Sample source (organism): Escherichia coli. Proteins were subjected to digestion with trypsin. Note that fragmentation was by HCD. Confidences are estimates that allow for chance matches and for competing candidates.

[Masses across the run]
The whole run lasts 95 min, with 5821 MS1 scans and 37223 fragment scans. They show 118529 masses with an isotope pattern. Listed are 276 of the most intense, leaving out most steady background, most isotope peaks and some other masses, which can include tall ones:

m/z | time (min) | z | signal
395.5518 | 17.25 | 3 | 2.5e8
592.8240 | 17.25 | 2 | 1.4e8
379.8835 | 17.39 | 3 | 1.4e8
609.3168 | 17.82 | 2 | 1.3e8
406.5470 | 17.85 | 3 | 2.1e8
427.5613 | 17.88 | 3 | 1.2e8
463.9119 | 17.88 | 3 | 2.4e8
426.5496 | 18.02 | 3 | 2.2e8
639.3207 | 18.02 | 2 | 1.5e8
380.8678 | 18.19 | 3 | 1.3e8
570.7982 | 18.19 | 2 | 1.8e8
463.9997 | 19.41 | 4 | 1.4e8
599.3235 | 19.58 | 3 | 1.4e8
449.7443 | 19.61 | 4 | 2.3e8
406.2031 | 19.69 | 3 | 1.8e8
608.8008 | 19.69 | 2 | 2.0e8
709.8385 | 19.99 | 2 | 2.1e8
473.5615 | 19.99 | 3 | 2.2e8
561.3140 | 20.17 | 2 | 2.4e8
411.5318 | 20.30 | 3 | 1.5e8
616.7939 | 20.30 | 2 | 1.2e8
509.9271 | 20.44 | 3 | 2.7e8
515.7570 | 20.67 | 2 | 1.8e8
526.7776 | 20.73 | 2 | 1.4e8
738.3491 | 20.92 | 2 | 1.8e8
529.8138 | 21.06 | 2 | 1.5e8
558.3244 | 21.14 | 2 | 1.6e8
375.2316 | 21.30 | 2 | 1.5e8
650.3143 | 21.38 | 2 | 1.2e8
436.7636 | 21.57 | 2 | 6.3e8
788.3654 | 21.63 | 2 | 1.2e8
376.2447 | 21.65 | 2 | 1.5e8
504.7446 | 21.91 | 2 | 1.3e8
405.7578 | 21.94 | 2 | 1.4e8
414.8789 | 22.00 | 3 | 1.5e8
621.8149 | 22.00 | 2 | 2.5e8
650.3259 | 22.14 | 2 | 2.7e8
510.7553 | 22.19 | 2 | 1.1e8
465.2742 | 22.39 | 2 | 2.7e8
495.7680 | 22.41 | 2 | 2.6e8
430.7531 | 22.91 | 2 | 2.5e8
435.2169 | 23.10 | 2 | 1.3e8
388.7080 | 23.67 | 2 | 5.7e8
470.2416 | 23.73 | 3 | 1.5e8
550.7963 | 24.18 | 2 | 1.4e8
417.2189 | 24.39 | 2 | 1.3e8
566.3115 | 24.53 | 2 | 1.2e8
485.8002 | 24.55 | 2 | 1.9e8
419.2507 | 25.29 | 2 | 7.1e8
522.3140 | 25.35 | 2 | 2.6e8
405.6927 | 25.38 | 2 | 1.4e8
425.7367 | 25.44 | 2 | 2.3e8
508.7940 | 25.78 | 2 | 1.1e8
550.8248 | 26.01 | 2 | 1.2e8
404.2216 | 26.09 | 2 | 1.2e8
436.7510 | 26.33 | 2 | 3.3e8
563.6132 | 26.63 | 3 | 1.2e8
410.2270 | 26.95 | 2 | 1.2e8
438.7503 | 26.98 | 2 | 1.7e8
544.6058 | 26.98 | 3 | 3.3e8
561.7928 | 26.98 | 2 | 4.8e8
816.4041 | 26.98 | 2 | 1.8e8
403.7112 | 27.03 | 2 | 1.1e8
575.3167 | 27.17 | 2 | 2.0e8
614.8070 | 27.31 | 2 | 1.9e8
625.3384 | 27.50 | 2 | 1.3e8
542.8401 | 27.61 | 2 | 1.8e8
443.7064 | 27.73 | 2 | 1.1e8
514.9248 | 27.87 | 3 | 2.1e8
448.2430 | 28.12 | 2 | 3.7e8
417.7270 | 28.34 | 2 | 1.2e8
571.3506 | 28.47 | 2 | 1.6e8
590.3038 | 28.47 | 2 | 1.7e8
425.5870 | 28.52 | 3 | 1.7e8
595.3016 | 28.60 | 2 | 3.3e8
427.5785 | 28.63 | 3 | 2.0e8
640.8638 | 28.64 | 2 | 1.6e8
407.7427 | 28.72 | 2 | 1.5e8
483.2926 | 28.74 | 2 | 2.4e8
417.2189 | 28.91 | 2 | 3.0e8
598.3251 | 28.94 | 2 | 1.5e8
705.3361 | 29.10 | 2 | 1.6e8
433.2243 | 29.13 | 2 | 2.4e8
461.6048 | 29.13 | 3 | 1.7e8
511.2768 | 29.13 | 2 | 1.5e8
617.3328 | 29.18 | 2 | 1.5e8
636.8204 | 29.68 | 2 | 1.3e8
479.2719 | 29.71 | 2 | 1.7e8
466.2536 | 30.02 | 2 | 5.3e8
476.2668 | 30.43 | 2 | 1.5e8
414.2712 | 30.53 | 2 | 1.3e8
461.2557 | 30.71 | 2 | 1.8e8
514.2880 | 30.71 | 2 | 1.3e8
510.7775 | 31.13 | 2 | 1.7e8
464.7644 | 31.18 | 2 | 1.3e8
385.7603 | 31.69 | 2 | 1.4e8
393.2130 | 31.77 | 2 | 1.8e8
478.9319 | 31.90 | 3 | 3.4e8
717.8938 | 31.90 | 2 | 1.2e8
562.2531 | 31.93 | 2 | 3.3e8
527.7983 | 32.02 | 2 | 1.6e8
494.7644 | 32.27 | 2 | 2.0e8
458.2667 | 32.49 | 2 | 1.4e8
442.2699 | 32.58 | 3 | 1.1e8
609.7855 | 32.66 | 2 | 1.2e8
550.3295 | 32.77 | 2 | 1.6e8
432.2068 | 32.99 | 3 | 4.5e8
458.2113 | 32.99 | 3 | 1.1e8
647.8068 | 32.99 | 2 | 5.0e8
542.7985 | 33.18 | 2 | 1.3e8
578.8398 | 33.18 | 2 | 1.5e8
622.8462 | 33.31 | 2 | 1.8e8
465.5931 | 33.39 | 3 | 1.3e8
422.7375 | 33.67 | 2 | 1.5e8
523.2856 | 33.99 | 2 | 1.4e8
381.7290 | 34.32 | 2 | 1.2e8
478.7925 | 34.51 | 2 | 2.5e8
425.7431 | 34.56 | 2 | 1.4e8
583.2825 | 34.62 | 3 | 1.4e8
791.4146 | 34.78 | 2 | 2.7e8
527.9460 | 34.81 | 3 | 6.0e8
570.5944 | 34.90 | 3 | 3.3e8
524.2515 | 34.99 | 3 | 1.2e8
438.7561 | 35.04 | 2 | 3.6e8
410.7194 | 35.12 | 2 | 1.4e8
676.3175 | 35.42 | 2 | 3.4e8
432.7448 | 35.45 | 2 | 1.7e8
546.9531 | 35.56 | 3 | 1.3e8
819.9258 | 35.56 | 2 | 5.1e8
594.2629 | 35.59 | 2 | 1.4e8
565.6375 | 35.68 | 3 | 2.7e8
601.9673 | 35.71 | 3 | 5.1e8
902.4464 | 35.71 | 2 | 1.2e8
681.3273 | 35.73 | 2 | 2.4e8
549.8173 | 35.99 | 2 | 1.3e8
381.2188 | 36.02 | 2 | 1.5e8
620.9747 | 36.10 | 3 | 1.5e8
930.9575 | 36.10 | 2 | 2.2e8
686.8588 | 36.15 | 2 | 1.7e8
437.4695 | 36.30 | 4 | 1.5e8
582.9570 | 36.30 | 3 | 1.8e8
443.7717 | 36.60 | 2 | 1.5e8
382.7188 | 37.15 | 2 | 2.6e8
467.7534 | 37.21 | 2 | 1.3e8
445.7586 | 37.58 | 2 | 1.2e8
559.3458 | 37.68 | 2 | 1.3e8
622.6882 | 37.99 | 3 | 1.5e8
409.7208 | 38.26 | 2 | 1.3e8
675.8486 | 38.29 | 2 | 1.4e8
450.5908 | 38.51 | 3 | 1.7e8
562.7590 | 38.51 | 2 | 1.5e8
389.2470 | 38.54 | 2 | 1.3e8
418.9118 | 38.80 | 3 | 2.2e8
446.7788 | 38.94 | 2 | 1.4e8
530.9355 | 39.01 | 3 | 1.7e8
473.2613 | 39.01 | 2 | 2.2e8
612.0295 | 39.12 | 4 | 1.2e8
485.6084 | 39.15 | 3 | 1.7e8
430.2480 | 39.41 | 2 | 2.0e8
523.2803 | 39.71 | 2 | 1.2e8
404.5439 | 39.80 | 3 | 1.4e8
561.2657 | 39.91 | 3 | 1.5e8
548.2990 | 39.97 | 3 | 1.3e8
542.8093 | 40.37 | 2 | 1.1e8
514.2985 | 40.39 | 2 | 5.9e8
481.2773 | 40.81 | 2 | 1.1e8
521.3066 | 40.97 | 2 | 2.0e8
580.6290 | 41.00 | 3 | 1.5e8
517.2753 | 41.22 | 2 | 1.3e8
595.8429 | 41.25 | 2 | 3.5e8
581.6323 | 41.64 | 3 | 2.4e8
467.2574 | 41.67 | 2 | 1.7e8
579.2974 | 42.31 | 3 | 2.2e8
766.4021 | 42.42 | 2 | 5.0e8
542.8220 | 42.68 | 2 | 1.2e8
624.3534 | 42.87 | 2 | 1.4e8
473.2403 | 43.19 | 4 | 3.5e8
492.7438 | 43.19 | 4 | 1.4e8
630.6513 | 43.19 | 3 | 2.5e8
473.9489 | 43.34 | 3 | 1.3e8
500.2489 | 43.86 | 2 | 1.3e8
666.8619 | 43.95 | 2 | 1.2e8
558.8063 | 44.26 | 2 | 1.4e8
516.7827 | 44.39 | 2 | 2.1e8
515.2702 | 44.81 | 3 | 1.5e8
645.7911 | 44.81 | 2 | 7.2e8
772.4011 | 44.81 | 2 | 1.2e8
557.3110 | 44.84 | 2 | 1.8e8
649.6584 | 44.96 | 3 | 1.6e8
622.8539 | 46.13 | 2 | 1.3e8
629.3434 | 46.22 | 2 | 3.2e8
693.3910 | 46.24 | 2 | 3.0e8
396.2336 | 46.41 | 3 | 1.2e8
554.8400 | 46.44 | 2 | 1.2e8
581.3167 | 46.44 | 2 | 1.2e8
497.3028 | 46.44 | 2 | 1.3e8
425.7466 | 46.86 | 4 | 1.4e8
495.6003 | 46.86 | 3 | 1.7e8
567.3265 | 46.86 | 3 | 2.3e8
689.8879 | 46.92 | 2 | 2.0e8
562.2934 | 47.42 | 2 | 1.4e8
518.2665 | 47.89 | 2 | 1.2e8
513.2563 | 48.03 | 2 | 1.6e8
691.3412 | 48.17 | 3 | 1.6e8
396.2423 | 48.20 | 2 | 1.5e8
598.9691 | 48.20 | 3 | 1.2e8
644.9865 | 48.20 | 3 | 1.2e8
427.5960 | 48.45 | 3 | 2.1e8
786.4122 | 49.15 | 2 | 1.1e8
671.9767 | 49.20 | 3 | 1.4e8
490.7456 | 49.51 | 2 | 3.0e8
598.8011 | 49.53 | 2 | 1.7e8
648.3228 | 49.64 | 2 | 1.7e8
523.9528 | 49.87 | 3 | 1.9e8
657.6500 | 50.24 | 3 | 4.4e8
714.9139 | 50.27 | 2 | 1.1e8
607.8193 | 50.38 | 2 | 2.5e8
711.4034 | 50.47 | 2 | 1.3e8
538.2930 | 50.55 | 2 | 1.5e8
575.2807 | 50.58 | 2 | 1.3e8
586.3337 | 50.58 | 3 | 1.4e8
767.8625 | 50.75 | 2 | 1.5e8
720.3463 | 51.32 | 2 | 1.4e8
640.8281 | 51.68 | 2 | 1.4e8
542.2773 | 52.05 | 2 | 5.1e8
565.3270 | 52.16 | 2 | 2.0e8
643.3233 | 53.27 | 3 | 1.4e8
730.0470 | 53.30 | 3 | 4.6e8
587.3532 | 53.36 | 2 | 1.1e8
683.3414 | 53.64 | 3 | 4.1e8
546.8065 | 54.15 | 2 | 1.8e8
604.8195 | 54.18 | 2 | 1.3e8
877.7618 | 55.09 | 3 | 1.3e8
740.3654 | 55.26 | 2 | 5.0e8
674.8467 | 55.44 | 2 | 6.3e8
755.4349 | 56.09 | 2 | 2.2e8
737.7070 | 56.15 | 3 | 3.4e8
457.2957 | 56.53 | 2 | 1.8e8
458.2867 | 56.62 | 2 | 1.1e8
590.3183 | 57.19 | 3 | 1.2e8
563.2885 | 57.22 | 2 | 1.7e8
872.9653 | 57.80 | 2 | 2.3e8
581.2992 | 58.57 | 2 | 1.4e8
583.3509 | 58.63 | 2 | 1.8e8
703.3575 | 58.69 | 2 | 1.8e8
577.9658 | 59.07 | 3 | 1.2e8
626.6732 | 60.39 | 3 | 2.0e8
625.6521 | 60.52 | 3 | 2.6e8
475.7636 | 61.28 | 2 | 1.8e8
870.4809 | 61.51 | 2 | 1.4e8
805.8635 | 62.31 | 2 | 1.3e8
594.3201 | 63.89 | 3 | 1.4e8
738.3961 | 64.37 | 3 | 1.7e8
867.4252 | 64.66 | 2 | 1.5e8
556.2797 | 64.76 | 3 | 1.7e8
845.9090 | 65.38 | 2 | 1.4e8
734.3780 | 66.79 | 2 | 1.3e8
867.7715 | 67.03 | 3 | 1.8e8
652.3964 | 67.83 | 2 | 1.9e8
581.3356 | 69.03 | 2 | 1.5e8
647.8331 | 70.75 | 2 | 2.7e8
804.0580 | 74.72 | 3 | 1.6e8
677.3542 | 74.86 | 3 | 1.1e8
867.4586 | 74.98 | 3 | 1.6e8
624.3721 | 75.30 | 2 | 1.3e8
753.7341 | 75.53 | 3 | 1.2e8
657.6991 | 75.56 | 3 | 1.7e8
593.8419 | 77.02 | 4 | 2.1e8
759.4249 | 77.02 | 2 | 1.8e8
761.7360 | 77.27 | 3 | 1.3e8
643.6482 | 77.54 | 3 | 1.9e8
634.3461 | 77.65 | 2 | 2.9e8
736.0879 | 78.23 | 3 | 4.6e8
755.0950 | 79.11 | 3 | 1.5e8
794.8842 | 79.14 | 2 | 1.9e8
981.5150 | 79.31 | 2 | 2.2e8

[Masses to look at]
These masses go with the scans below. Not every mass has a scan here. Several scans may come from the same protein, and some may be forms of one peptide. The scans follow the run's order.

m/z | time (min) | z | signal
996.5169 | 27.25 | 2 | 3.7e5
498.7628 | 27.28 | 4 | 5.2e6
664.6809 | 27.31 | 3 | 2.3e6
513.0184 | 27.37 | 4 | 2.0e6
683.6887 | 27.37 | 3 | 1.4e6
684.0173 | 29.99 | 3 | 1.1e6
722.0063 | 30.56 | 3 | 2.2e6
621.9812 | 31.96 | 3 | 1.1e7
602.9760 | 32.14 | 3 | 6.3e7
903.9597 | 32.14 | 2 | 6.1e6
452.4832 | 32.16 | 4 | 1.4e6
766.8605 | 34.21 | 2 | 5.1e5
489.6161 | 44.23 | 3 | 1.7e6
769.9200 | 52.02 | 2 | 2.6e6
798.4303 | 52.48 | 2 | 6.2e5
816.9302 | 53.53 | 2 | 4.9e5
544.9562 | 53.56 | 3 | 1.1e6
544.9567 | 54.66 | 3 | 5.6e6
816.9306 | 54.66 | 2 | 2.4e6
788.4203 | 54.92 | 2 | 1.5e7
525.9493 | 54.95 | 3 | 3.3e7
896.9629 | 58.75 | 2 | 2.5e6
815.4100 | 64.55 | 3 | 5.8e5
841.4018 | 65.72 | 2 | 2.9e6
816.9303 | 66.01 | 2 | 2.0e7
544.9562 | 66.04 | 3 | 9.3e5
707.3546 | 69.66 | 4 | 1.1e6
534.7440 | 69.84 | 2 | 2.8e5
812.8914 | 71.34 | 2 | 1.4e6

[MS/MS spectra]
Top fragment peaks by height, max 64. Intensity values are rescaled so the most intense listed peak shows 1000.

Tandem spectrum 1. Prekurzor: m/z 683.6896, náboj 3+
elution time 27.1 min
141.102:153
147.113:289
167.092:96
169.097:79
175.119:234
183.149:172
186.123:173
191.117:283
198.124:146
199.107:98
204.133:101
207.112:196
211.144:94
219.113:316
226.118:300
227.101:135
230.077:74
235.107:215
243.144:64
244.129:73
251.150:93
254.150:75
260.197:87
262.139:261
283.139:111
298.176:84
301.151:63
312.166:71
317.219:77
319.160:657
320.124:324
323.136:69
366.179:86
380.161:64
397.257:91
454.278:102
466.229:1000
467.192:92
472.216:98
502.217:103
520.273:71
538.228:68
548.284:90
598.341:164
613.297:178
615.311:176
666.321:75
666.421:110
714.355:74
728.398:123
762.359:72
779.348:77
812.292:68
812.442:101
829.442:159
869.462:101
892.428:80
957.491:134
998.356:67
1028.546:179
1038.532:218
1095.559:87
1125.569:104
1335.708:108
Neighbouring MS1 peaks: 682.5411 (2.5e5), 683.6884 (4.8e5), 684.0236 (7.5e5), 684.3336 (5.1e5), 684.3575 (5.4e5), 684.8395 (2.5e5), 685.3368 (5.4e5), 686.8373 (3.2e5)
Ranking:
#1 (+57.02)-GKNDNKPLSPETWQHLK (less likely, 20%)
#2 GKND(+57.02)NKPLSPETWQHLK (less likely, 10%)
#3 GK(+57.02)NDNKPLSPETWQHLK (less likely, 5%)
From: Phosphoenolpyruvate carboxykinase (ATP) (pckA, P22259), if the peptide is right
Assigned peaks for the leading candidate: 147.113 y1, 260.197 y2, 397.257 y3, 812.442 y6, 1038.532 y8, 1125.569 y9, 1335.708 y11, 243.144 b2, 472.216 b4, 714.355 b6, 226.118 b2-NH3

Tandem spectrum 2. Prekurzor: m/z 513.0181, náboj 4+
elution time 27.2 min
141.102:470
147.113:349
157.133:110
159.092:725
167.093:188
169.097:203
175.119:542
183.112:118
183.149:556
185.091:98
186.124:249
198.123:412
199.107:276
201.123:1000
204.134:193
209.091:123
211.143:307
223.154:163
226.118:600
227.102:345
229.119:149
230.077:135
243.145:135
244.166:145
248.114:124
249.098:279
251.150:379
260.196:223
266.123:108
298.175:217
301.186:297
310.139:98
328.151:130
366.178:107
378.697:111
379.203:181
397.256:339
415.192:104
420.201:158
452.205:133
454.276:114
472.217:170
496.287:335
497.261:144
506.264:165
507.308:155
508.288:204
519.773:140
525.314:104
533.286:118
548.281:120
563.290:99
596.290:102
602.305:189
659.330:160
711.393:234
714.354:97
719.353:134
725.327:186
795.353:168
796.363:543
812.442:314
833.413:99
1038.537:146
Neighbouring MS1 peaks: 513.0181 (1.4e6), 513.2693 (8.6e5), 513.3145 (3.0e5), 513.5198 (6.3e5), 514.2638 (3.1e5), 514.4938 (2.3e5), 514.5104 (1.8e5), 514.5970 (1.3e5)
Ranking:
#1 (+57.02)-GKNDNKPLSPETWQHLK (less likely, 35%)
#2 GKNDNK(+57.02)PLSPETWQHLK (less likely, 15%)
#3 GK(+57.02)NDNKPLSPETWQHLK (less likely, 10%)
From: Phosphoenolpyruvate carboxykinase (ATP) (pckA, P22259), if the peptide is right
Assigned peaks for the leading candidate: 147.113 y1, 260.196 y2, 397.256 y3, 525.314 y4, 711.393 y5, 812.442 y6, 1038.537 y8, 519.773 y8^2, 563.290 y9^2, 243.145 b2, 472.217 b4, 714.354 b6, 506.264 b9^2, 507.308 y4-H2O, 508.288 y4-NH3, 226.118 b2-NH3, 497.261 b9-H2O^2, 298.175 int. PLS, 310.139 int. PET-H2O, 328.151 int. PET, 452.205 int. WQH, 159.092 immonium W

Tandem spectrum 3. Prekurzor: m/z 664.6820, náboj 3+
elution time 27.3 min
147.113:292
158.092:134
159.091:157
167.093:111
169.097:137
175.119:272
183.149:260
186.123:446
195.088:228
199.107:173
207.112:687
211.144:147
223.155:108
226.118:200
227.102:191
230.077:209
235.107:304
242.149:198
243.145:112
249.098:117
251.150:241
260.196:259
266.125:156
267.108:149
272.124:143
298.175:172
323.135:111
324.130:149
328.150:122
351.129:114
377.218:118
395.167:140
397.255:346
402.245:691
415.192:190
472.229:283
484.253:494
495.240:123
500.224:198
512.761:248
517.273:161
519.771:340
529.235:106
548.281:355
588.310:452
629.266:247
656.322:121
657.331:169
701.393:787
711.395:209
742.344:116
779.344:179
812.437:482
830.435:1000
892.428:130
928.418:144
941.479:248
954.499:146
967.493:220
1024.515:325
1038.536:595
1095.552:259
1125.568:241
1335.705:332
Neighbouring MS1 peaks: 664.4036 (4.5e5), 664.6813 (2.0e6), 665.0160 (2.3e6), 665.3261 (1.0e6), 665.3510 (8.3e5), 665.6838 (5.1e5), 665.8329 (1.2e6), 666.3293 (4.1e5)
Ranking:
#1 GKNDNKPLSPETWQHLK (almost certain, 99%)
From: Phosphoenolpyruvate carboxykinase (ATP) (pckA, P22259)
Assigned peaks: 147.113 y1, 260.196 y2, 397.255 y3, 711.395 y5, 812.437 y6, 941.479 y7, 1038.536 y8, 519.771 y8^2, 1125.568 y9, 1335.705 y11, 186.123 b2, 415.192 b4, 529.235 b5, 657.331 b6, 954.499 b9, 169.097 b2-NH3, 517.273 b10-H2O^2, 298.175 int. PLS, 328.150 int. PET, 779.344 int. PETWQH, 159.091 immonium W

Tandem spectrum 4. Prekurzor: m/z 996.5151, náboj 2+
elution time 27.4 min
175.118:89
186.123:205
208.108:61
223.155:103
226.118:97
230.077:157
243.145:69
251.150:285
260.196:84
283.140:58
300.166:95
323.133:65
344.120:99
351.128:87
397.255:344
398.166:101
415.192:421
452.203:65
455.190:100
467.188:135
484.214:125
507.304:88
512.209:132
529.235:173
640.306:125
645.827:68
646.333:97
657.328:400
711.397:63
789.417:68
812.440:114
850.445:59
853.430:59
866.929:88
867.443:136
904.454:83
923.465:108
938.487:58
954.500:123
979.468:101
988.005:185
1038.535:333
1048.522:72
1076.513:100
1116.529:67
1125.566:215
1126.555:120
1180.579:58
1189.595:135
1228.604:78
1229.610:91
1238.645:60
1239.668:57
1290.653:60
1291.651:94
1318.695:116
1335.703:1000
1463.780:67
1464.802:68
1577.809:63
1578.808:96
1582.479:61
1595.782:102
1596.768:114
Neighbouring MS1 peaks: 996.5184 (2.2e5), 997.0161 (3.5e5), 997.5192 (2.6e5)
The same neutral mass as scan 3, in a different charge state and at about the same time. The peaks in common include scan 3's b9, y2, y3, y5, y6, y8, y9 and y11.
Ranking:
#1 GKNDNKPLSPETWQHLK (almost certain, 99%)
From: Phosphoenolpyruvate carboxykinase (ATP) (pckA, P22259)
Assigned peaks: 260.196 y2, 397.255 y3, 711.397 y5, 812.440 y6, 1038.535 y8, 1125.566 y9, 1238.645 y10, 1335.703 y11, 789.417 y13^2, 186.123 b2, 300.166 b3, 415.192 b4, 529.235 b5, 657.328 b6, 954.500 b9, 1595.782 b14, 866.929 b15^2, 923.465 b16^2, 507.304 y4-H2O, 283.140 b3-NH3, 398.166 b4-NH3, 512.209 b5-NH3, 640.306 b6-NH3, 850.445 b8-NH3, 988.005 precursor-NH3^2, 223.155 int. HL-CO, 230.077 int. ND, 243.145 int. KN, 251.150 int. HL, 344.120 int. NDN, 452.203 int. WQH

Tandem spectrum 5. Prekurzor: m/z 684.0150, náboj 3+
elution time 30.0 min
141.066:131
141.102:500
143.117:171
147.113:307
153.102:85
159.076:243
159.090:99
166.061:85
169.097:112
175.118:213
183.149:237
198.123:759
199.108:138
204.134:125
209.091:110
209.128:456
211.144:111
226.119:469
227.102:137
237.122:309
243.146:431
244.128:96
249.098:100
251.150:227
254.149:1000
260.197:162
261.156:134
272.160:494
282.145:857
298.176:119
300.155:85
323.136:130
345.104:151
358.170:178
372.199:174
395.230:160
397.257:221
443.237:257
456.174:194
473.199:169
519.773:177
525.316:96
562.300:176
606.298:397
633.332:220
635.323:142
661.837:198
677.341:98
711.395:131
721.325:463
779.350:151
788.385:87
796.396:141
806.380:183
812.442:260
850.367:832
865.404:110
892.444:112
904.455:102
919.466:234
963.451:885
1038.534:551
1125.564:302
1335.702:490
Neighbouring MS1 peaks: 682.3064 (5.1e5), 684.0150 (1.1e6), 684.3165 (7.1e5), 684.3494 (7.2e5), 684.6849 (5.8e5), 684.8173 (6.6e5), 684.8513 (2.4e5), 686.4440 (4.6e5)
Against scan 3, this peptide measures about 58.00 Da heavier. The peaks in common include that scan's y2, y3, y5, y6, y8, y8^2, y9 and y11. Shifted by that mass: that scan's b2 to 244.128, b4 to 473.199.
Ranking:
#1 GK(+58.01)NDNKPLSPETWQHLK (more likely than not, 70%)
From: Phosphoenolpyruvate carboxykinase (ATP) (pckA, P22259), if the peptide is right
Assigned peaks: 147.113 y1, 260.197 y2, 397.257 y3, 525.316 y4, 711.395 y5, 812.442 y6, 1038.534 y8, 519.773 y8^2, 1125.564 y9, 1335.702 y11, 244.128 b2, 358.170 b3, 473.199 b4, 226.119 b2-H2O, 227.102 b2-NH3, 456.174 b4-NH3, 298.176 int. PLS, 395.230 int. PLSP, 779.350 int. PETWQH, 159.090 immonium W

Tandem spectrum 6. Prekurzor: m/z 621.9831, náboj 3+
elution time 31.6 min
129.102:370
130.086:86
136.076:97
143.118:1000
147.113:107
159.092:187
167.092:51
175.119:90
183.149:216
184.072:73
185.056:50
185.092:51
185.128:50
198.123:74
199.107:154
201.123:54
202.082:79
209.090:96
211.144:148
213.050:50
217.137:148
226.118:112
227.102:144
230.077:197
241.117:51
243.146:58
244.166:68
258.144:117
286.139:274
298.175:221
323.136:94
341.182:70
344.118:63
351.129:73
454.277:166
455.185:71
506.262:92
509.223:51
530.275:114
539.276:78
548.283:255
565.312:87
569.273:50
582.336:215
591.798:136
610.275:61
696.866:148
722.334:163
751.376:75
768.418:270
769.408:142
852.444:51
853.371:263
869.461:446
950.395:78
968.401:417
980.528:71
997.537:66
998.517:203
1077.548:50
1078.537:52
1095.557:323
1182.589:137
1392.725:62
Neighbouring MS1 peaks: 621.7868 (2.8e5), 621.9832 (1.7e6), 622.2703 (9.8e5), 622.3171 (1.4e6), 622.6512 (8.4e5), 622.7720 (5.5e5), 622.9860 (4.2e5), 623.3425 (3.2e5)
Ranking:
#1 NDNKPLSPETWQH(+57.02)LK (more likely than not, 75%)
From: Phosphoenolpyruvate carboxykinase (ATP) (pckA, P22259), if the peptide is right
Assigned peaks: 147.113 y1, 454.277 y3, 582.336 y4, 768.418 y5, 869.461 y6, 1095.557 y8, 548.283 y8^2, 1182.589 y9, 591.798 y9^2, 1392.725 y11, 696.866 y11^2, 230.077 b2, 344.118 b3, 569.273 b5, 129.102 y1-H2O, 130.086 y1-NH3, 565.312 y4-NH3, 1077.548 y8-H2O, 539.276 y8-H2O^2, 213.050 b2-NH3, 455.185 b4-NH3, 751.376 b7-H2O, 202.082 a2, 298.175 int. PLS, 509.223 int. WQH(+57.02), 610.275 int. TWQH(+57.02), 159.092 immonium W

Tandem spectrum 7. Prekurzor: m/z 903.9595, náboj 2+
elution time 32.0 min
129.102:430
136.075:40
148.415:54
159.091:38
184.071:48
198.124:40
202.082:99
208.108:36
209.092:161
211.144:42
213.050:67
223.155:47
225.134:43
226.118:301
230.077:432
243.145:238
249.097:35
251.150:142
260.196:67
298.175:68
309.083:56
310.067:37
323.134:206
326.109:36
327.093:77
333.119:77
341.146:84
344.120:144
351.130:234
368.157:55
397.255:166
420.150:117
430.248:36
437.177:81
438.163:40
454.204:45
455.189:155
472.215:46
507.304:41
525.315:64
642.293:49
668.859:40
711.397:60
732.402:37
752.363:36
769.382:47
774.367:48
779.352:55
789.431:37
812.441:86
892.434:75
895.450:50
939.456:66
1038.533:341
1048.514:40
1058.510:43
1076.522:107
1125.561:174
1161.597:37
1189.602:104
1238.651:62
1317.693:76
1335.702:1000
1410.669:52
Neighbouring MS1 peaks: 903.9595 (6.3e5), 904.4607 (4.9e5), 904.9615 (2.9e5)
Relative to scan 4, the neutral mass is about 185.11 Da lighter. Shared peaks include that scan's y3, y5, y6, y8, y9, y10, y11 and y13^2. Moved by the same mass: scan 4's b4 to 230.077 (b2 here), b5 to 344.120 (b3 here), b6 to 472.215 (b4 here), b9 to 769.382 (b7 here), b14 to 1410.669 (b12 here).
Ranking:
#1 NDNKPLSPETWQHLK (almost certain, 99%)
From: Phosphoenolpyruvate carboxykinase (ATP) (pckA, P22259)
Assigned peaks: 260.196 y2, 397.255 y3, 525.315 y4, 711.397 y5, 812.441 y6, 1038.533 y8, 1125.561 y9, 1238.651 y10, 1335.702 y11, 732.402 y12^2, 789.431 y13^2, 230.077 b2, 344.120 b3, 472.215 b4, 769.382 b7, 1410.669 b12, 774.367 b13^2, 129.102 y1-H2O, 507.304 y4-H2O, 1317.693 y11-H2O, 213.050 b2-NH3, 326.109 b3-H2O, 327.093 b3-NH3, 454.204 b4-H2O, 455.189 b4-NH3, 752.363 b7-NH3, 202.082 a2, 895.450 precursor-NH3^2, 211.144 int. PL, 223.155 int. HL-CO, 243.145 int. NK, 251.150 int. HL, 298.175 int. PLS, 779.352 int. PETWQH, 159.091 immonium W

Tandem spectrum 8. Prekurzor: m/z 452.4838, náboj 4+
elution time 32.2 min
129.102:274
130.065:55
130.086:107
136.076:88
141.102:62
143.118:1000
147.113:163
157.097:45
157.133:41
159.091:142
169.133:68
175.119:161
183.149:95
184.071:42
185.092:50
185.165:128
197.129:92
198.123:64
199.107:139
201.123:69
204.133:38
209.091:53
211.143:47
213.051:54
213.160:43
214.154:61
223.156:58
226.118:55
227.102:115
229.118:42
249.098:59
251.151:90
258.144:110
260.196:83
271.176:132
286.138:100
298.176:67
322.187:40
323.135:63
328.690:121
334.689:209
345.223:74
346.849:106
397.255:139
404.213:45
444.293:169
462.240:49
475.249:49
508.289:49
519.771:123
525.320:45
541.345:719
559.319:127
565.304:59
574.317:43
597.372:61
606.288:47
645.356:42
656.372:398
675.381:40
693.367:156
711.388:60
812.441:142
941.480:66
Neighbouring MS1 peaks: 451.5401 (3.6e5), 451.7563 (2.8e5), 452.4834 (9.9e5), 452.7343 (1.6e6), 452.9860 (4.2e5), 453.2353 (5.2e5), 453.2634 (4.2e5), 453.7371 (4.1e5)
Same neutral mass as scan 7, in a different charge state and at about the same time. Recurring here: scan 7's y2, y3, y5 and y6.
Ranking:
#1 NDNKPLSPETWQHLK (almost certain, 99%)
From: Phosphoenolpyruvate carboxykinase (ATP) (pckA, P22259)
Assigned peaks: 147.113 y1, 260.196 y2, 397.255 y3, 711.388 y5, 812.441 y6, 941.480 y7, 519.771 y8^2, 346.849 y8^3, 129.102 y1-H2O, 130.086 y1-NH3, 508.289 y4-NH3, 462.240 y7-H2O^2, 213.051 b2-NH3, 159.091 immonium W

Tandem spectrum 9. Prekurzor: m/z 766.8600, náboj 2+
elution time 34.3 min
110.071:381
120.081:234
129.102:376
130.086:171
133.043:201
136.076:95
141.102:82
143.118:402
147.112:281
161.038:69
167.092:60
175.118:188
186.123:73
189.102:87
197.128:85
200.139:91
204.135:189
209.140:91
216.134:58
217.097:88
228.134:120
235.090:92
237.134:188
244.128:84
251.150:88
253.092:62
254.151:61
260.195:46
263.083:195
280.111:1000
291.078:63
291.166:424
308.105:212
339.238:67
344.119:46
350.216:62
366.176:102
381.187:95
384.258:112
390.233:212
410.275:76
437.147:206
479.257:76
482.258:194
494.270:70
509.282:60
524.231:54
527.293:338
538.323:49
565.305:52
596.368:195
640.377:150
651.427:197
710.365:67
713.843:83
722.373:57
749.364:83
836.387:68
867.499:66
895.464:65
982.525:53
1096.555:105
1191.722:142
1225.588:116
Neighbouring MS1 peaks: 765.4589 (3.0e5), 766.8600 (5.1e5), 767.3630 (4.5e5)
Ranking:
#1 C(+57.02)FENDNIIHVSGK (almost certain, 99%)
From: Ribosome-binding ATPase YchF (ychF, P0ABU3)
Assigned peaks: 147.112 y1, 204.135 y2, 291.166 y3, 390.233 y4, 527.293 y5, 640.377 y6, 867.499 y8, 982.525 y9, 1096.555 y10, 308.105 b2, 437.147 b3, 129.102 y1-H2O, 130.086 y1-NH3, 186.123 y2-H2O, 509.282 y5-H2O, 133.043 a1, 280.111 a2, 200.139 int. NI-CO, 209.140 int. HV-CO, 228.134 int. NI, 237.134 int. HV, 244.128 int. VSG, 251.150 int. IH, 344.119 int. NDN, 350.216 int. IHV, 381.187 int. HVSG, 110.071 immonium H, 120.081 immonium F

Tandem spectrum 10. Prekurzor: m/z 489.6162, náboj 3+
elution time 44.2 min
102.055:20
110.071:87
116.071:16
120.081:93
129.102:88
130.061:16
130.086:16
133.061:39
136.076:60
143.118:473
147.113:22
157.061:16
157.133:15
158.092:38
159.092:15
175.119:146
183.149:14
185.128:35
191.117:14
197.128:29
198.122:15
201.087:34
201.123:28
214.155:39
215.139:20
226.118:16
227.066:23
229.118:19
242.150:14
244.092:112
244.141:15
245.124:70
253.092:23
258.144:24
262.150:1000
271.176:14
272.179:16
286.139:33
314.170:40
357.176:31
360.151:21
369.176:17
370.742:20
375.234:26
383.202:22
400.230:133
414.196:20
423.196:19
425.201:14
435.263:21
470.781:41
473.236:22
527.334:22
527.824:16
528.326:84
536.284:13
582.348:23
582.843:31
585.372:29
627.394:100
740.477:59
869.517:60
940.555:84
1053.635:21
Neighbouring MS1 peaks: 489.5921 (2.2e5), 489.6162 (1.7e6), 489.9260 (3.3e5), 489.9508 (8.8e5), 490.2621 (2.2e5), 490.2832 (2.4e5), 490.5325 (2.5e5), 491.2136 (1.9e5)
Ranking:
#1 (+57.02)-LDQLAEIVKPQR (more likely than not, 70%)
From: Ribosome-binding ATPase YchF (ychF, P0ABU3), if the peptide is right
Assigned peaks: 175.119 y1, 400.230 y3, 528.326 y4, 627.394 y5, 740.477 y6, 370.742 y6^2, 869.517 y7, 435.263 y7^2, 940.555 y8, 470.781 y8^2, 1053.635 y9, 286.139 b2, 414.196 b3, 158.092 y1-NH3, 383.202 y3-NH3, 582.348 y10-H2O^2, 143.118 a1, 258.144 a2, 314.170 int. LAE, 357.176 int. DQL, 102.055 immonium E

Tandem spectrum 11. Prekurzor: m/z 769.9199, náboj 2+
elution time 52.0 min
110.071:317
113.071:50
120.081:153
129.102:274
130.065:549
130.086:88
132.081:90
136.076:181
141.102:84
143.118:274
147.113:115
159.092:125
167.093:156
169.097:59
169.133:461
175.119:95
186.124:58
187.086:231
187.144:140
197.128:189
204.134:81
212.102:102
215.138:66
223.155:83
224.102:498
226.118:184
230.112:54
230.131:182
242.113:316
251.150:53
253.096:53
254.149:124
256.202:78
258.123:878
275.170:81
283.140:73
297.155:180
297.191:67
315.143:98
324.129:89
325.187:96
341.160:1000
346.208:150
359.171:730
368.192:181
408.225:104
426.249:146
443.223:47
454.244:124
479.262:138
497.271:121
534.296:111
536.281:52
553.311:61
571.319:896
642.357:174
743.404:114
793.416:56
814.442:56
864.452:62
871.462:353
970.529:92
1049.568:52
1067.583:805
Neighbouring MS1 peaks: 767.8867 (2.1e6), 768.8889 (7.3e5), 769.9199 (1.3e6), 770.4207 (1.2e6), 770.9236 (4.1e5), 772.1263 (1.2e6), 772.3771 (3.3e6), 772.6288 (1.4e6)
Ranking:
#1 AWTIPVGATAPQAAGK (almost certain, 99%)
From: Ribosome-binding ATPase YchF (ychF, P0ABU3)
Assigned peaks: 147.113 y1, 204.134 y2, 275.170 y3, 346.208 y4, 571.319 y6, 642.357 y7, 743.404 y8, 814.442 y9, 871.462 y10, 970.529 y11, 1067.583 y12, 534.296 y12^2, 258.123 b2, 359.171 b3, 129.102 y1-H2O, 130.086 y1-NH3, 186.124 y2-H2O, 1049.568 y12-H2O, 341.160 b3-H2O, 454.244 b4-H2O, 230.131 a2, 141.102 int. AP-CO, 169.097 int. AP, 169.133 int. PV-CO, 187.144 int. TI-CO, 197.128 int. PV, 212.102 int. GAT-H2O, 215.138 int. TI, 226.118 int. PQ, 230.112 int. GAT, 254.149 int. PVG, 297.155 int. APQ, 325.187 int. PVGA, 368.192 int. APQA, 497.271 int. PVGATA, 159.092 immonium W

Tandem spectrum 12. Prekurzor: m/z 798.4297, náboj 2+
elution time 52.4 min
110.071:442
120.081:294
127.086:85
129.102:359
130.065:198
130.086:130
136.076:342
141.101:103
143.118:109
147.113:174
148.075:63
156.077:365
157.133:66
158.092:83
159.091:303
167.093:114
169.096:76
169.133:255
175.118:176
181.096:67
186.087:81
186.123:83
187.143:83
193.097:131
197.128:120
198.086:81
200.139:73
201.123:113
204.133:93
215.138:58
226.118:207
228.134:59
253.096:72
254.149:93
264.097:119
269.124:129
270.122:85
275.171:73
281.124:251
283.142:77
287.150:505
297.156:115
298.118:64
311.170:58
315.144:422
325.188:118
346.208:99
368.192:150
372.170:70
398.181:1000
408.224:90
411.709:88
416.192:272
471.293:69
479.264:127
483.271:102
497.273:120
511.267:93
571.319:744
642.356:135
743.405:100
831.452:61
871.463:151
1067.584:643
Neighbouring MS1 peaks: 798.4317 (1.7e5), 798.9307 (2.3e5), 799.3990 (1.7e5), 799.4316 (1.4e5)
Compared with scan 11, this peptide measures about 57.02 Da heavier. Recurring here: that scan's y2, y3, y4, y6, y7, y8, y10 and y12. Moved by the same mass: that scan's b2 to 315.144, b3 to 416.192.
Ranking:
#1 (+57.02)-AWTIPVGATAPQAAGK (more likely than not, 70%)
From: Ribosome-binding ATPase YchF (ychF, P0ABU3), if the peptide is right
Assigned peaks: 147.113 y1, 204.133 y2, 275.171 y3, 346.208 y4, 571.319 y6, 642.356 y7, 743.405 y8, 871.463 y10, 1067.584 y12, 315.144 b2, 416.192 b3, 129.102 y1-H2O, 130.086 y1-NH3, 186.123 y2-H2O, 398.181 b3-H2O, 511.267 b4-H2O, 287.150 a2, 141.101 int. AP-CO, 169.096 int. AP, 169.133 int. PV-CO, 187.143 int. TI-CO, 197.128 int. PV, 215.138 int. TI, 226.118 int. PQ, 228.134 int. VGA, 254.149 int. PVG, 297.156 int. APQ, 325.188 int. PVGA, 368.192 int. APQA, 497.273 int. PVGATA, 159.091 immonium W

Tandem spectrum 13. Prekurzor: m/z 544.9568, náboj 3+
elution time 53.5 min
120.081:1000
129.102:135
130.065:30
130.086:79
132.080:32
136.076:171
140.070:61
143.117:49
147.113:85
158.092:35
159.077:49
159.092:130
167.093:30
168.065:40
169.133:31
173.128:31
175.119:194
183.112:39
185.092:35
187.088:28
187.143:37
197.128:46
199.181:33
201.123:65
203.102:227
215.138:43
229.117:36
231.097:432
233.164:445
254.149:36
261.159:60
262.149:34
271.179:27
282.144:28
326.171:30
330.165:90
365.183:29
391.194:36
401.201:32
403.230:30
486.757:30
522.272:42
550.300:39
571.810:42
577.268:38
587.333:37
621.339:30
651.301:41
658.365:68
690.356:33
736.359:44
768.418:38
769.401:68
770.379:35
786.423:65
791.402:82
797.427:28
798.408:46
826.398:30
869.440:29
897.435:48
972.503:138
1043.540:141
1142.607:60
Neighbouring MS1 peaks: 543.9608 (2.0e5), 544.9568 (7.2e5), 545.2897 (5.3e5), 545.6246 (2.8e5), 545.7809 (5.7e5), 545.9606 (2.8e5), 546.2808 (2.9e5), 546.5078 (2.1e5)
Ranking:
#1 FITEVAWQAH(+57.02)FVK (highly likely, 85%)
From: Phosphoenolpyruvate carboxykinase (ATP) (pckA, P22259)
Assigned peaks: 147.113 y1, 197.128 y3^2, 587.333 y4, 658.365 y5, 786.423 y6, 972.503 y7, 486.757 y7^2, 1043.540 y8, 522.272 y8^2, 1142.607 y9, 571.810 y9^2, 261.159 b2, 129.102 y1-H2O, 130.086 y1-NH3, 769.401 y6-NH3, 233.164 a2, 187.143 int. IT-CO, 201.123 int. EV-CO, 203.102 int. TE-CO, 215.138 int. IT, 229.117 int. EV, 231.097 int. TE, 330.165 int. TEV, 401.201 int. TEVA, 120.081 immonium F, 159.092 immonium W

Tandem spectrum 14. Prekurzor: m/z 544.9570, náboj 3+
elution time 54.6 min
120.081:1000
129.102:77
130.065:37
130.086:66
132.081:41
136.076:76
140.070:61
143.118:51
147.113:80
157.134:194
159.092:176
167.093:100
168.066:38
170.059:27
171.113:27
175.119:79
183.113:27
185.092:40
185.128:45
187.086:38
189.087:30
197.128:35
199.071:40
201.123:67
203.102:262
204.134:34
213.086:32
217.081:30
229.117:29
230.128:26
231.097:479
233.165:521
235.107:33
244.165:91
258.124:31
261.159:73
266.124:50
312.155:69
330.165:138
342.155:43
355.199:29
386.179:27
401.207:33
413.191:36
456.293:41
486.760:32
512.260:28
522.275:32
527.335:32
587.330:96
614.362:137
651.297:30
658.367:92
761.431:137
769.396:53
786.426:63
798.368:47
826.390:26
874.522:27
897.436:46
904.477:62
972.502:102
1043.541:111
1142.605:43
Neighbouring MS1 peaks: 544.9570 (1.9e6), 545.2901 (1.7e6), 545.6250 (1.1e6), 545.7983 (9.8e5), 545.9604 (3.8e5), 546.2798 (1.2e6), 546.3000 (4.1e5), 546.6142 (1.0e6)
The same precursor as scan 13. Shared peaks include that scan's y4, y5, y6, y7, y7^2, y8, y8^2 and y9.
Ranking:
#1 FITEVAWQAH(+57.02)FVK (highly likely, 85%)
From: Phosphoenolpyruvate carboxykinase (ATP) (pckA, P22259)
Assigned peaks: 147.113 y1, 197.128 y3^2, 587.330 y4, 658.367 y5, 786.426 y6, 972.502 y7, 486.760 y7^2, 1043.541 y8, 522.275 y8^2, 1142.605 y9, 261.159 b2, 129.102 y1-H2O, 130.086 y1-NH3, 769.396 y6-NH3, 233.165 a2, 143.118 int. VA-CO, 171.113 int. VA, 201.123 int. EV-CO, 203.102 int. TE-CO, 213.086 int. TE-H2O, 229.117 int. EV, 230.128 int. AW-CO, 231.097 int. TE, 258.124 int. AW, 266.124 int. AH(+57.02), 312.155 int. TEV-H2O, 330.165 int. TEV, 342.155 int. H(+57.02)F, 386.179 int. AWQ, 413.191 int. AH(+57.02)F, 512.260 int. AH(+57.02)FV, 120.081 immonium F, 159.092 immonium W

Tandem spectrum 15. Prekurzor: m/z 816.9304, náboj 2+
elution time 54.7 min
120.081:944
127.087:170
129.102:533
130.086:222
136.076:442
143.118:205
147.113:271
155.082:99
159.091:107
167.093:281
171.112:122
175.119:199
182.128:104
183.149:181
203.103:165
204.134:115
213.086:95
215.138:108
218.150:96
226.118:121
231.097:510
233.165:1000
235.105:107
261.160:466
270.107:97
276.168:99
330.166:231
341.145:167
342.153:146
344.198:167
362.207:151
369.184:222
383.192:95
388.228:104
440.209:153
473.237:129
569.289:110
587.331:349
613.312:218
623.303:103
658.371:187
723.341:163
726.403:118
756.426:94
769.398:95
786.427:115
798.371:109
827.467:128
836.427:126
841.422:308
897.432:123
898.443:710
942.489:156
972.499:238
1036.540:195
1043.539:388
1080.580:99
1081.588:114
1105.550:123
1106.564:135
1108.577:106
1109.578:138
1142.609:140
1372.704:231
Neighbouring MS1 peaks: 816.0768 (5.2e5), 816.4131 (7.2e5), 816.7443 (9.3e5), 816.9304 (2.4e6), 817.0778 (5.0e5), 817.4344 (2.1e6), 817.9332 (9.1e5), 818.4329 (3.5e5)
The same neutral mass as scan 13, in a different charge state. Recurring here: scan 13's b2, y1, y4, y5, y6, y7, y8 and y9.
Ranking:
#1 FITEVAWQAH(+57.02)FVK (more likely than not, 70%)
From: Phosphoenolpyruvate carboxykinase (ATP) (pckA, P22259), if the peptide is right
Assigned peaks: 147.113 y1, 587.331 y4, 658.371 y5, 786.427 y6, 972.499 y7, 1043.539 y8, 1142.609 y9, 1372.704 y11, 261.160 b2, 362.207 b3, 129.102 y1-H2O, 130.086 y1-NH3, 769.398 y6-NH3, 344.198 b3-H2O, 473.237 b4-H2O, 233.165 a2, 330.166 int. TEV, 120.081 immonium F, 159.091 immonium W

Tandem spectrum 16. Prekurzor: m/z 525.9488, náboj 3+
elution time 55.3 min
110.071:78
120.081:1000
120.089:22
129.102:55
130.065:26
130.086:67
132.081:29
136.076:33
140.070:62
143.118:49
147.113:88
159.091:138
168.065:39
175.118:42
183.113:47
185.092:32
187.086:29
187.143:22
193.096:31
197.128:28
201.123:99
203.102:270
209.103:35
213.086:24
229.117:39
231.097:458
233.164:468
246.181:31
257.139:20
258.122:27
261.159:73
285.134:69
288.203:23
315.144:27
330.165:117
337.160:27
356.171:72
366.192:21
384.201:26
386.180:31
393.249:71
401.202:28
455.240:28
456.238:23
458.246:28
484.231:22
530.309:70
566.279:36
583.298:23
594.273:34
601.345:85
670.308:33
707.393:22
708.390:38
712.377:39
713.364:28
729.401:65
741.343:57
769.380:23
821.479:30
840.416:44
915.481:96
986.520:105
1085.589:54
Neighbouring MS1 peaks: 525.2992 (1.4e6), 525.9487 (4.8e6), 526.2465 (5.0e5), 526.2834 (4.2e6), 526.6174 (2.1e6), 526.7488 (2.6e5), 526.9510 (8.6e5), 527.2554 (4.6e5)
Against scan 13, this peptide measures about 57.02 Da lighter. The peaks in common include that scan's b2, y1 and y3^2. Moved by the same mass, divided by the ion's charge: that scan's y4 to 530.309, y5 to 601.345, y6 to 729.401, y7 to 915.481, y7^2 to 458.246.
Ranking:
#1 FITEVAWQAHFVK (almost certain, 99%)
From: Phosphoenolpyruvate carboxykinase (ATP) (pckA, P22259)
Assigned peaks: 147.113 y1, 246.181 y2, 393.249 y3, 197.128 y3^2, 530.309 y4, 601.345 y5, 729.401 y6, 915.481 y7, 458.246 y7^2, 986.520 y8, 1085.589 y9, 261.159 b2, 129.102 y1-H2O, 130.086 y1-NH3, 712.377 y6-NH3, 583.298 b10-H2O^2, 233.164 a2, 201.123 int. EV-CO, 203.102 int. TE-CO, 209.103 int. AH, 213.086 int. TE-H2O, 229.117 int. EV, 231.097 int. TE, 257.139 int. HF-CO, 258.122 int. AW, 285.134 int. HF, 315.144 int. WQ, 330.165 int. TEV, 337.160 int. QAH, 356.171 int. AHF, 384.201 int. HFV, 386.180 int. AWQ, 401.202 int. TEVA, 455.240 int. AHFV, 484.231 int. QAHF, 110.071 immonium H, 120.081 immonium F, 159.091 immonium W

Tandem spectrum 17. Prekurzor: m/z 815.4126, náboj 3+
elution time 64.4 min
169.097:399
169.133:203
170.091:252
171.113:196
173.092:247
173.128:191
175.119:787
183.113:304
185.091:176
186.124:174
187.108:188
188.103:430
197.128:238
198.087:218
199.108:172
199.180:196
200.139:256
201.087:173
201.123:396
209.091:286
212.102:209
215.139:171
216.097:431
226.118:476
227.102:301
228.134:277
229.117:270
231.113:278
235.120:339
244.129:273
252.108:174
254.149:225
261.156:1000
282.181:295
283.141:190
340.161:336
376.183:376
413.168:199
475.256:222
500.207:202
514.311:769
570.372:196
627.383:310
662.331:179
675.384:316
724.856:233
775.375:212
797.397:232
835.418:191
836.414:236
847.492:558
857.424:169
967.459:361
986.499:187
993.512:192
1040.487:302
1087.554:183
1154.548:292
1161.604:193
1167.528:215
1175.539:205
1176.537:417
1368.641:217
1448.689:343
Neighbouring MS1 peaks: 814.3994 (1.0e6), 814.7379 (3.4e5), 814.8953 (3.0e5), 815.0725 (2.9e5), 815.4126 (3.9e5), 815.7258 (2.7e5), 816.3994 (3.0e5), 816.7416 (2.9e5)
Ranking: none found

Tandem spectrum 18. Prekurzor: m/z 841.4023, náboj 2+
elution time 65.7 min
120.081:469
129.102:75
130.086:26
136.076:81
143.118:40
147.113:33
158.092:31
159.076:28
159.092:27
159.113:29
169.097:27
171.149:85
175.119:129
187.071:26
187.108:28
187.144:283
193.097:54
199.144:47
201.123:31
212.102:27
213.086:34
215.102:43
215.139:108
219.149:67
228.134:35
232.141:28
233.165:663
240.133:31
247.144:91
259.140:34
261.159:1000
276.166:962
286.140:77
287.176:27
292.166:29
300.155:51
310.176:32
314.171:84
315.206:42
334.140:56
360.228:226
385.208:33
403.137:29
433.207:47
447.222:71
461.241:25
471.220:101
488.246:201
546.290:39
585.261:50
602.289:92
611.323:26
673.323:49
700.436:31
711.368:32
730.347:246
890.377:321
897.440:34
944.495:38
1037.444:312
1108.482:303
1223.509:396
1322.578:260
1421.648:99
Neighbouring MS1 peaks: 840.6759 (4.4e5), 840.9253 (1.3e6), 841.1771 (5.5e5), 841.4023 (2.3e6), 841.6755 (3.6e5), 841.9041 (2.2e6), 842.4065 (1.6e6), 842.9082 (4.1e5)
Ranking:
#1 LFVVDAFC(+57.02)GANPDTR (almost certain, 99%)
From: Phosphoenolpyruvate carboxykinase (ATP) (pckA, P22259)
Assigned peaks: 175.119 y1, 276.166 y2, 488.246 y4, 602.289 y5, 673.323 y6, 730.347 y7, 890.377 y8, 1037.444 y9, 1108.482 y10, 1223.509 y11, 1322.578 y12, 1421.648 y13, 261.159 b2, 360.228 b3, 158.092 y1-NH3, 259.140 y2-NH3, 471.220 y4-NH3, 585.261 y5-NH3, 233.165 a2, 159.076 int. DA-CO, 171.149 int. VV-CO, 187.071 int. DA, 187.108 int. VD-CO, 199.144 int. VV, 212.102 int. NP, 213.086 int. PD, 215.102 int. VD, 219.149 int. FV-CO, 247.144 int. FV, 286.140 int. VDA, 314.171 int. VVD, 334.140 int. DAF, 385.208 int. VVDA, 403.137 int. C(+57.02)GAN, 433.207 int. VDAF, 461.241 int. FVVD, 120.081 immonium F

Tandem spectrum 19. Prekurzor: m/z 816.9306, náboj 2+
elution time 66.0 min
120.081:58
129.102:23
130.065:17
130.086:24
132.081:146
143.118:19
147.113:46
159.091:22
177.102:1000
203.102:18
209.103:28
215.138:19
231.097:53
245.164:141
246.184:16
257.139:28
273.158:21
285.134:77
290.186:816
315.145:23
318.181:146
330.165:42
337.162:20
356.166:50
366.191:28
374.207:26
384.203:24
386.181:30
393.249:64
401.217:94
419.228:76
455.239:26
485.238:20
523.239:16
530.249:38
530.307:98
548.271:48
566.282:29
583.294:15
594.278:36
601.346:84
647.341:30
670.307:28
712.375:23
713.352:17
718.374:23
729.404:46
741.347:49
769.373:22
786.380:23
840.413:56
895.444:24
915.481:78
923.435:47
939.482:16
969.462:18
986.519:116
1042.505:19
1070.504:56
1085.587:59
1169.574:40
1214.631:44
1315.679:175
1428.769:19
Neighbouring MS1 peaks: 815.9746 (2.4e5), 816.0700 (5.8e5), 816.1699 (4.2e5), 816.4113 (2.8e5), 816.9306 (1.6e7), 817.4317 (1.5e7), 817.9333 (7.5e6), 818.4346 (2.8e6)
Relative to scan 16, the neutral mass is about 57.02 Da heavier. The peaks in common include scan 16's y2, y3, y4, y5, y6, y7, y8 and y9. Shifted by that mass: scan 16's b2 to 318.181.
Ranking:
#1 (+57.02)-FITEVAWQAHFVK (highly likely, 90%)
From: Phosphoenolpyruvate carboxykinase (ATP) (pckA, P22259)
Assigned peaks: 147.113 y1, 246.184 y2, 393.249 y3, 530.307 y4, 601.346 y5, 729.404 y6, 915.481 y7, 986.519 y8, 1085.587 y9, 1214.631 y10, 1315.679 y11, 1428.769 y12, 318.181 b2, 419.228 b3, 548.271 b4, 647.341 b5, 718.374 b6, 129.102 y1-H2O, 130.086 y1-NH3, 712.375 y6-NH3, 401.217 b3-H2O, 177.102 a1, 290.186 a2, 203.102 int. TE-CO, 209.103 int. AH, 215.138 int. IT, 231.097 int. TE, 257.139 int. HF-CO, 285.134 int. HF, 315.145 int. WQ, 330.165 int. TEV, 337.162 int. QAH, 384.203 int. HFV, 386.181 int. AWQ, 455.239 int. AHFV, 523.239 int. WQAH, 120.081 immonium F, 159.091 immonium W

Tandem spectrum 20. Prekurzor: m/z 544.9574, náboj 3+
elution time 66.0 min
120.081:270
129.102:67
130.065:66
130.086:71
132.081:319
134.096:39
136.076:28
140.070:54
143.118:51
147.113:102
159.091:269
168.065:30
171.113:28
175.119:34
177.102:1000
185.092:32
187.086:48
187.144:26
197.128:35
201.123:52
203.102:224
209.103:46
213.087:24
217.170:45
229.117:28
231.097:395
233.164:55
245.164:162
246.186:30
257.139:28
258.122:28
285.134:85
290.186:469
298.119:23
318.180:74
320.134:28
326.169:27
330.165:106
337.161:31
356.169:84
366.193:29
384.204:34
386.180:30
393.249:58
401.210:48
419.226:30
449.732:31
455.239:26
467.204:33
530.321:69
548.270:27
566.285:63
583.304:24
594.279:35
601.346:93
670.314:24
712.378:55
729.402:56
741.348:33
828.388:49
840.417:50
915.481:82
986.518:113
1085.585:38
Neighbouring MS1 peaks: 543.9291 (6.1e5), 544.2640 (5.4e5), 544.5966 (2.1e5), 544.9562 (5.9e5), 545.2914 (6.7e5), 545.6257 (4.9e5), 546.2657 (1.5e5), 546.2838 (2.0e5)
The same neutral mass as scan 19, in a different charge state and at about the same time. Recurring here: scan 19's b4, y1, y3, y5, y6, y7, y8 and y9.
Ranking:
#1 (+57.02)-FITEVAWQAHFVK (more likely than not, 70%)
From: Phosphoenolpyruvate carboxykinase (ATP) (pckA, P22259), if the peptide is right
Assigned peaks: 147.113 y1, 393.249 y3, 197.128 y3^2, 601.346 y5, 729.402 y6, 915.481 y7, 986.518 y8, 1085.585 y9, 318.180 b2, 419.226 b3, 548.270 b4, 129.102 y1-H2O, 130.086 y1-NH3, 712.378 y6-NH3, 449.732 y7-NH3^2, 177.102 a1, 290.186 a2, 143.118 int. VA-CO, 171.113 int. VA, 201.123 int. EV-CO, 203.102 int. TE-CO, 209.103 int. AH, 213.087 int. TE-H2O, 229.117 int. EV, 231.097 int. TE, 257.139 int. HF-CO, 258.122 int. AW, 285.134 int. HF, 330.165 int. TEV, 337.161 int. QAH, 356.169 int. AHF, 384.204 int. HFV, 386.180 int. AWQ, 455.239 int. AHFV, 120.081 immonium F, 159.091 immonium W

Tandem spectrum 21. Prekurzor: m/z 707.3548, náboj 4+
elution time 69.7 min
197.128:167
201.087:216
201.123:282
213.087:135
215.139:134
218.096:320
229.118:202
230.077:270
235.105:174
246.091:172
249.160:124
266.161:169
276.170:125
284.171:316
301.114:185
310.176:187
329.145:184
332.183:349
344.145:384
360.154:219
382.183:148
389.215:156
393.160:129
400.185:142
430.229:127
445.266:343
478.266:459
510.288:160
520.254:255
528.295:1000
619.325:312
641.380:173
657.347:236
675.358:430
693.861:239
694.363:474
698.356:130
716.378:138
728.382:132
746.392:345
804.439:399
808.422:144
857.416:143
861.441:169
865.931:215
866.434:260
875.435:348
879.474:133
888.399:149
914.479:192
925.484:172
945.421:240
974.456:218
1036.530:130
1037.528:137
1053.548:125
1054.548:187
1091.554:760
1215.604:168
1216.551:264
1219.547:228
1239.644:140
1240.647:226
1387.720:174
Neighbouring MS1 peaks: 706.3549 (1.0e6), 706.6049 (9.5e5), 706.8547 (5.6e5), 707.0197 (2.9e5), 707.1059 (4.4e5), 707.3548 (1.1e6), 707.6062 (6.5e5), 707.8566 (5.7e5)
Ranking:
#1 NMFIRPSDEELAGFKPDFIVMNGAK (highly likely, 90%)
From: Phosphoenolpyruvate carboxykinase (ATP) (pckA, P22259)
Assigned peaks: 389.215 y4, 520.254 y5, 619.325 y6, 879.474 y8, 1091.554 y10, 804.439 y15^2, 246.091 b2, 393.160 b3, 1219.547 b10, 974.456 b17^2, 201.123 y2-NH3, 675.358 y12-NH3^2, 218.096 a2, 360.154 int. PDF

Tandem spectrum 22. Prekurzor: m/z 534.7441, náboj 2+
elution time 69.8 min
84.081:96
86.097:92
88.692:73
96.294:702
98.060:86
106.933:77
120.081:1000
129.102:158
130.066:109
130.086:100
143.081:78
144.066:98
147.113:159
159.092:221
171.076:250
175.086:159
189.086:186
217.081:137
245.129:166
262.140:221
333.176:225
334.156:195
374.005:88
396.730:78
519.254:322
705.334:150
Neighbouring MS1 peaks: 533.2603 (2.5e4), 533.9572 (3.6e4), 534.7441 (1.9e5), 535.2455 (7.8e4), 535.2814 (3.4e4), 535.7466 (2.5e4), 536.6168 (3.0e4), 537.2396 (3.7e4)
Ranking:
#1 DTFWWADK (almost certain, 99%)
From: Phosphoenolpyruvate carboxykinase (ATP) (pckA, P22259)
Assigned peaks: 147.113 y1, 262.140 y2, 333.176 y3, 519.254 y4, 705.334 y5, 217.081 b2, 129.102 y1-H2O, 130.086 y1-NH3, 189.086 a2, 334.156 int. FW, 84.081 immonium K-NH3, 120.081 immonium F, 159.092 immonium W

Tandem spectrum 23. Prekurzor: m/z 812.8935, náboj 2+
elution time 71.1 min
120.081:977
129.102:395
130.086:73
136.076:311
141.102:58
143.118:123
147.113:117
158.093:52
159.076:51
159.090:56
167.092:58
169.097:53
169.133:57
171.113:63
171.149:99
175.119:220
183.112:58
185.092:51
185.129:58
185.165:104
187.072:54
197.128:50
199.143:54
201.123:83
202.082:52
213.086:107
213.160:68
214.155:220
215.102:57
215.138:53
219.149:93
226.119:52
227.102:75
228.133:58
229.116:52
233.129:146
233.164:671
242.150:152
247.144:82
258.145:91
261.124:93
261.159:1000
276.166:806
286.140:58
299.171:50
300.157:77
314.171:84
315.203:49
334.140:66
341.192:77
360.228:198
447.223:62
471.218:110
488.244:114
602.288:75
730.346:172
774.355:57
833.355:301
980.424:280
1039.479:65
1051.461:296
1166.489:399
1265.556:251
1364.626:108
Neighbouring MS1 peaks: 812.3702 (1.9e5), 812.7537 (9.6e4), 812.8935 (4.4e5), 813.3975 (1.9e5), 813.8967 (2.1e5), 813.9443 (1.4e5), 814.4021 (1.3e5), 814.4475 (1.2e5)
Relative to scan 18, this peptide measures about 57.02 Da lighter. Recurring here: scan 18's b2, b3, y1, y2, y4, y5 and y7. Shifted by that mass: scan 18's y8 to 833.355, y9 to 980.424, y10 to 1051.461, y11 to 1166.489, y12 to 1265.556.
Ranking:
#1 LFVVDAFCGANPDTR (almost certain, 99%)
From: Phosphoenolpyruvate carboxykinase (ATP) (pckA, P22259)
Assigned peaks: 175.119 y1, 276.166 y2, 488.244 y4, 602.288 y5, 730.346 y7, 833.355 y8, 980.424 y9, 1051.461 y10, 1166.489 y11, 1265.556 y12, 1364.626 y13, 261.159 b2, 360.228 b3, 158.093 y1-NH3, 471.218 y4-NH3, 233.164 a2, 159.076 int. DA-CO, 171.149 int. VV-CO, 185.092 int. PD-CO, 187.072 int. DA, 199.143 int. VV, 213.086 int. PD, 215.102 int. VD, 219.149 int. FV-CO, 247.144 int. FV, 286.140 int. VDA, 314.171 int. VVD, 334.140 int. DAF, 120.081 immonium F

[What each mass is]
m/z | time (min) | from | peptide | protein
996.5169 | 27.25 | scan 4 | GKNDNKPLSPETWQHLK | pckA
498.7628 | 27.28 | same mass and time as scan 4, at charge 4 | GKNDNKPLSPETWQHLK | pckA
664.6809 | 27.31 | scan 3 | GKNDNKPLSPETWQHLK | pckA
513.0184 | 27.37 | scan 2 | (+57.02)-GKNDNKPLSPETWQHLK (only a guess) | pckA, if the peptide is right
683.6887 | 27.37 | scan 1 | (+57.02)-GKNDNKPLSPETWQHLK (only a guess) | pckA, if the peptide is right
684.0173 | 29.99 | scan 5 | GK(+58.01)NDNKPLSPETWQHLK (uncertain) | pckA, if the peptide is right
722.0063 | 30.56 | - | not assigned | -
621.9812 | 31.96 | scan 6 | NDNKPLSPETWQH(+57.02)LK (uncertain) | pckA, if the peptide is right
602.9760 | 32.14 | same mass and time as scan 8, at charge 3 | NDNKPLSPETWQHLK | pckA
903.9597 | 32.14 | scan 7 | NDNKPLSPETWQHLK | pckA
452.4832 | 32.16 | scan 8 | NDNKPLSPETWQHLK | pckA
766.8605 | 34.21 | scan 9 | C(+57.02)FENDNIIHVSGK | ychF
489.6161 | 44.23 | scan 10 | (+57.02)-LDQLAEIVKPQR (uncertain) | ychF, if the peptide is right
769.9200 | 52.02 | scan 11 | AWTIPVGATAPQAAGK | ychF
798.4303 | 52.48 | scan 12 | (+57.02)-AWTIPVGATAPQAAGK (uncertain) | ychF, if the peptide is right
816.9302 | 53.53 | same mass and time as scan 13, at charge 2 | FITEVAWQAH(+57.02)FVK | pckA
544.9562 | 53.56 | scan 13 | FITEVAWQAH(+57.02)FVK | pckA
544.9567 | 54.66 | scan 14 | FITEVAWQAH(+57.02)FVK | pckA
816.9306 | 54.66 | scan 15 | FITEVAWQAH(+57.02)FVK (uncertain) | pckA, if the peptide is right
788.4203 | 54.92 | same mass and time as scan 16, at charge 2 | FITEVAWQAHFVK | pckA
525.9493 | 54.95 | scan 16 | FITEVAWQAHFVK | pckA
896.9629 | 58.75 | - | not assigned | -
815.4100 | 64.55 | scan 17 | not assigned | -
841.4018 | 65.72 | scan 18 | LFVVDAFC(+57.02)GANPDTR | pckA
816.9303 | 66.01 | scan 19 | (+57.02)-FITEVAWQAHFVK | pckA
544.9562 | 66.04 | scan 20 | (+57.02)-FITEVAWQAHFVK (uncertain) | pckA, if the peptide is right
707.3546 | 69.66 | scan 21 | NMFIRPSDEELAGFKPDFIVMNGAK | pckA
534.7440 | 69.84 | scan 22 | DTFWWADK | pckA
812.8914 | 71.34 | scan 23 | LFVVDAFCGANPDTR | pckA

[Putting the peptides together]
- Scans 3, 4, 7, 8, 13, 14, 16, 18, 19, 21, 22 and 23: 6 peptides of Phosphoenolpyruvate carboxykinase (ATP) (pckA, P22259). These scans cover residues 80-87, 90-106, 118-132 and 137-174 of its 540 residues. Scans 1, 2, 5, 6, 15 and 20 may belong here too.
- Scans 9 and 11: 2 peptides of Ribosome-binding ATPase YchF (ychF, P0ABU3). These scans cover residues 106-118 and 292-307 of its 363 residues. Scans 10 and 12 may belong here too.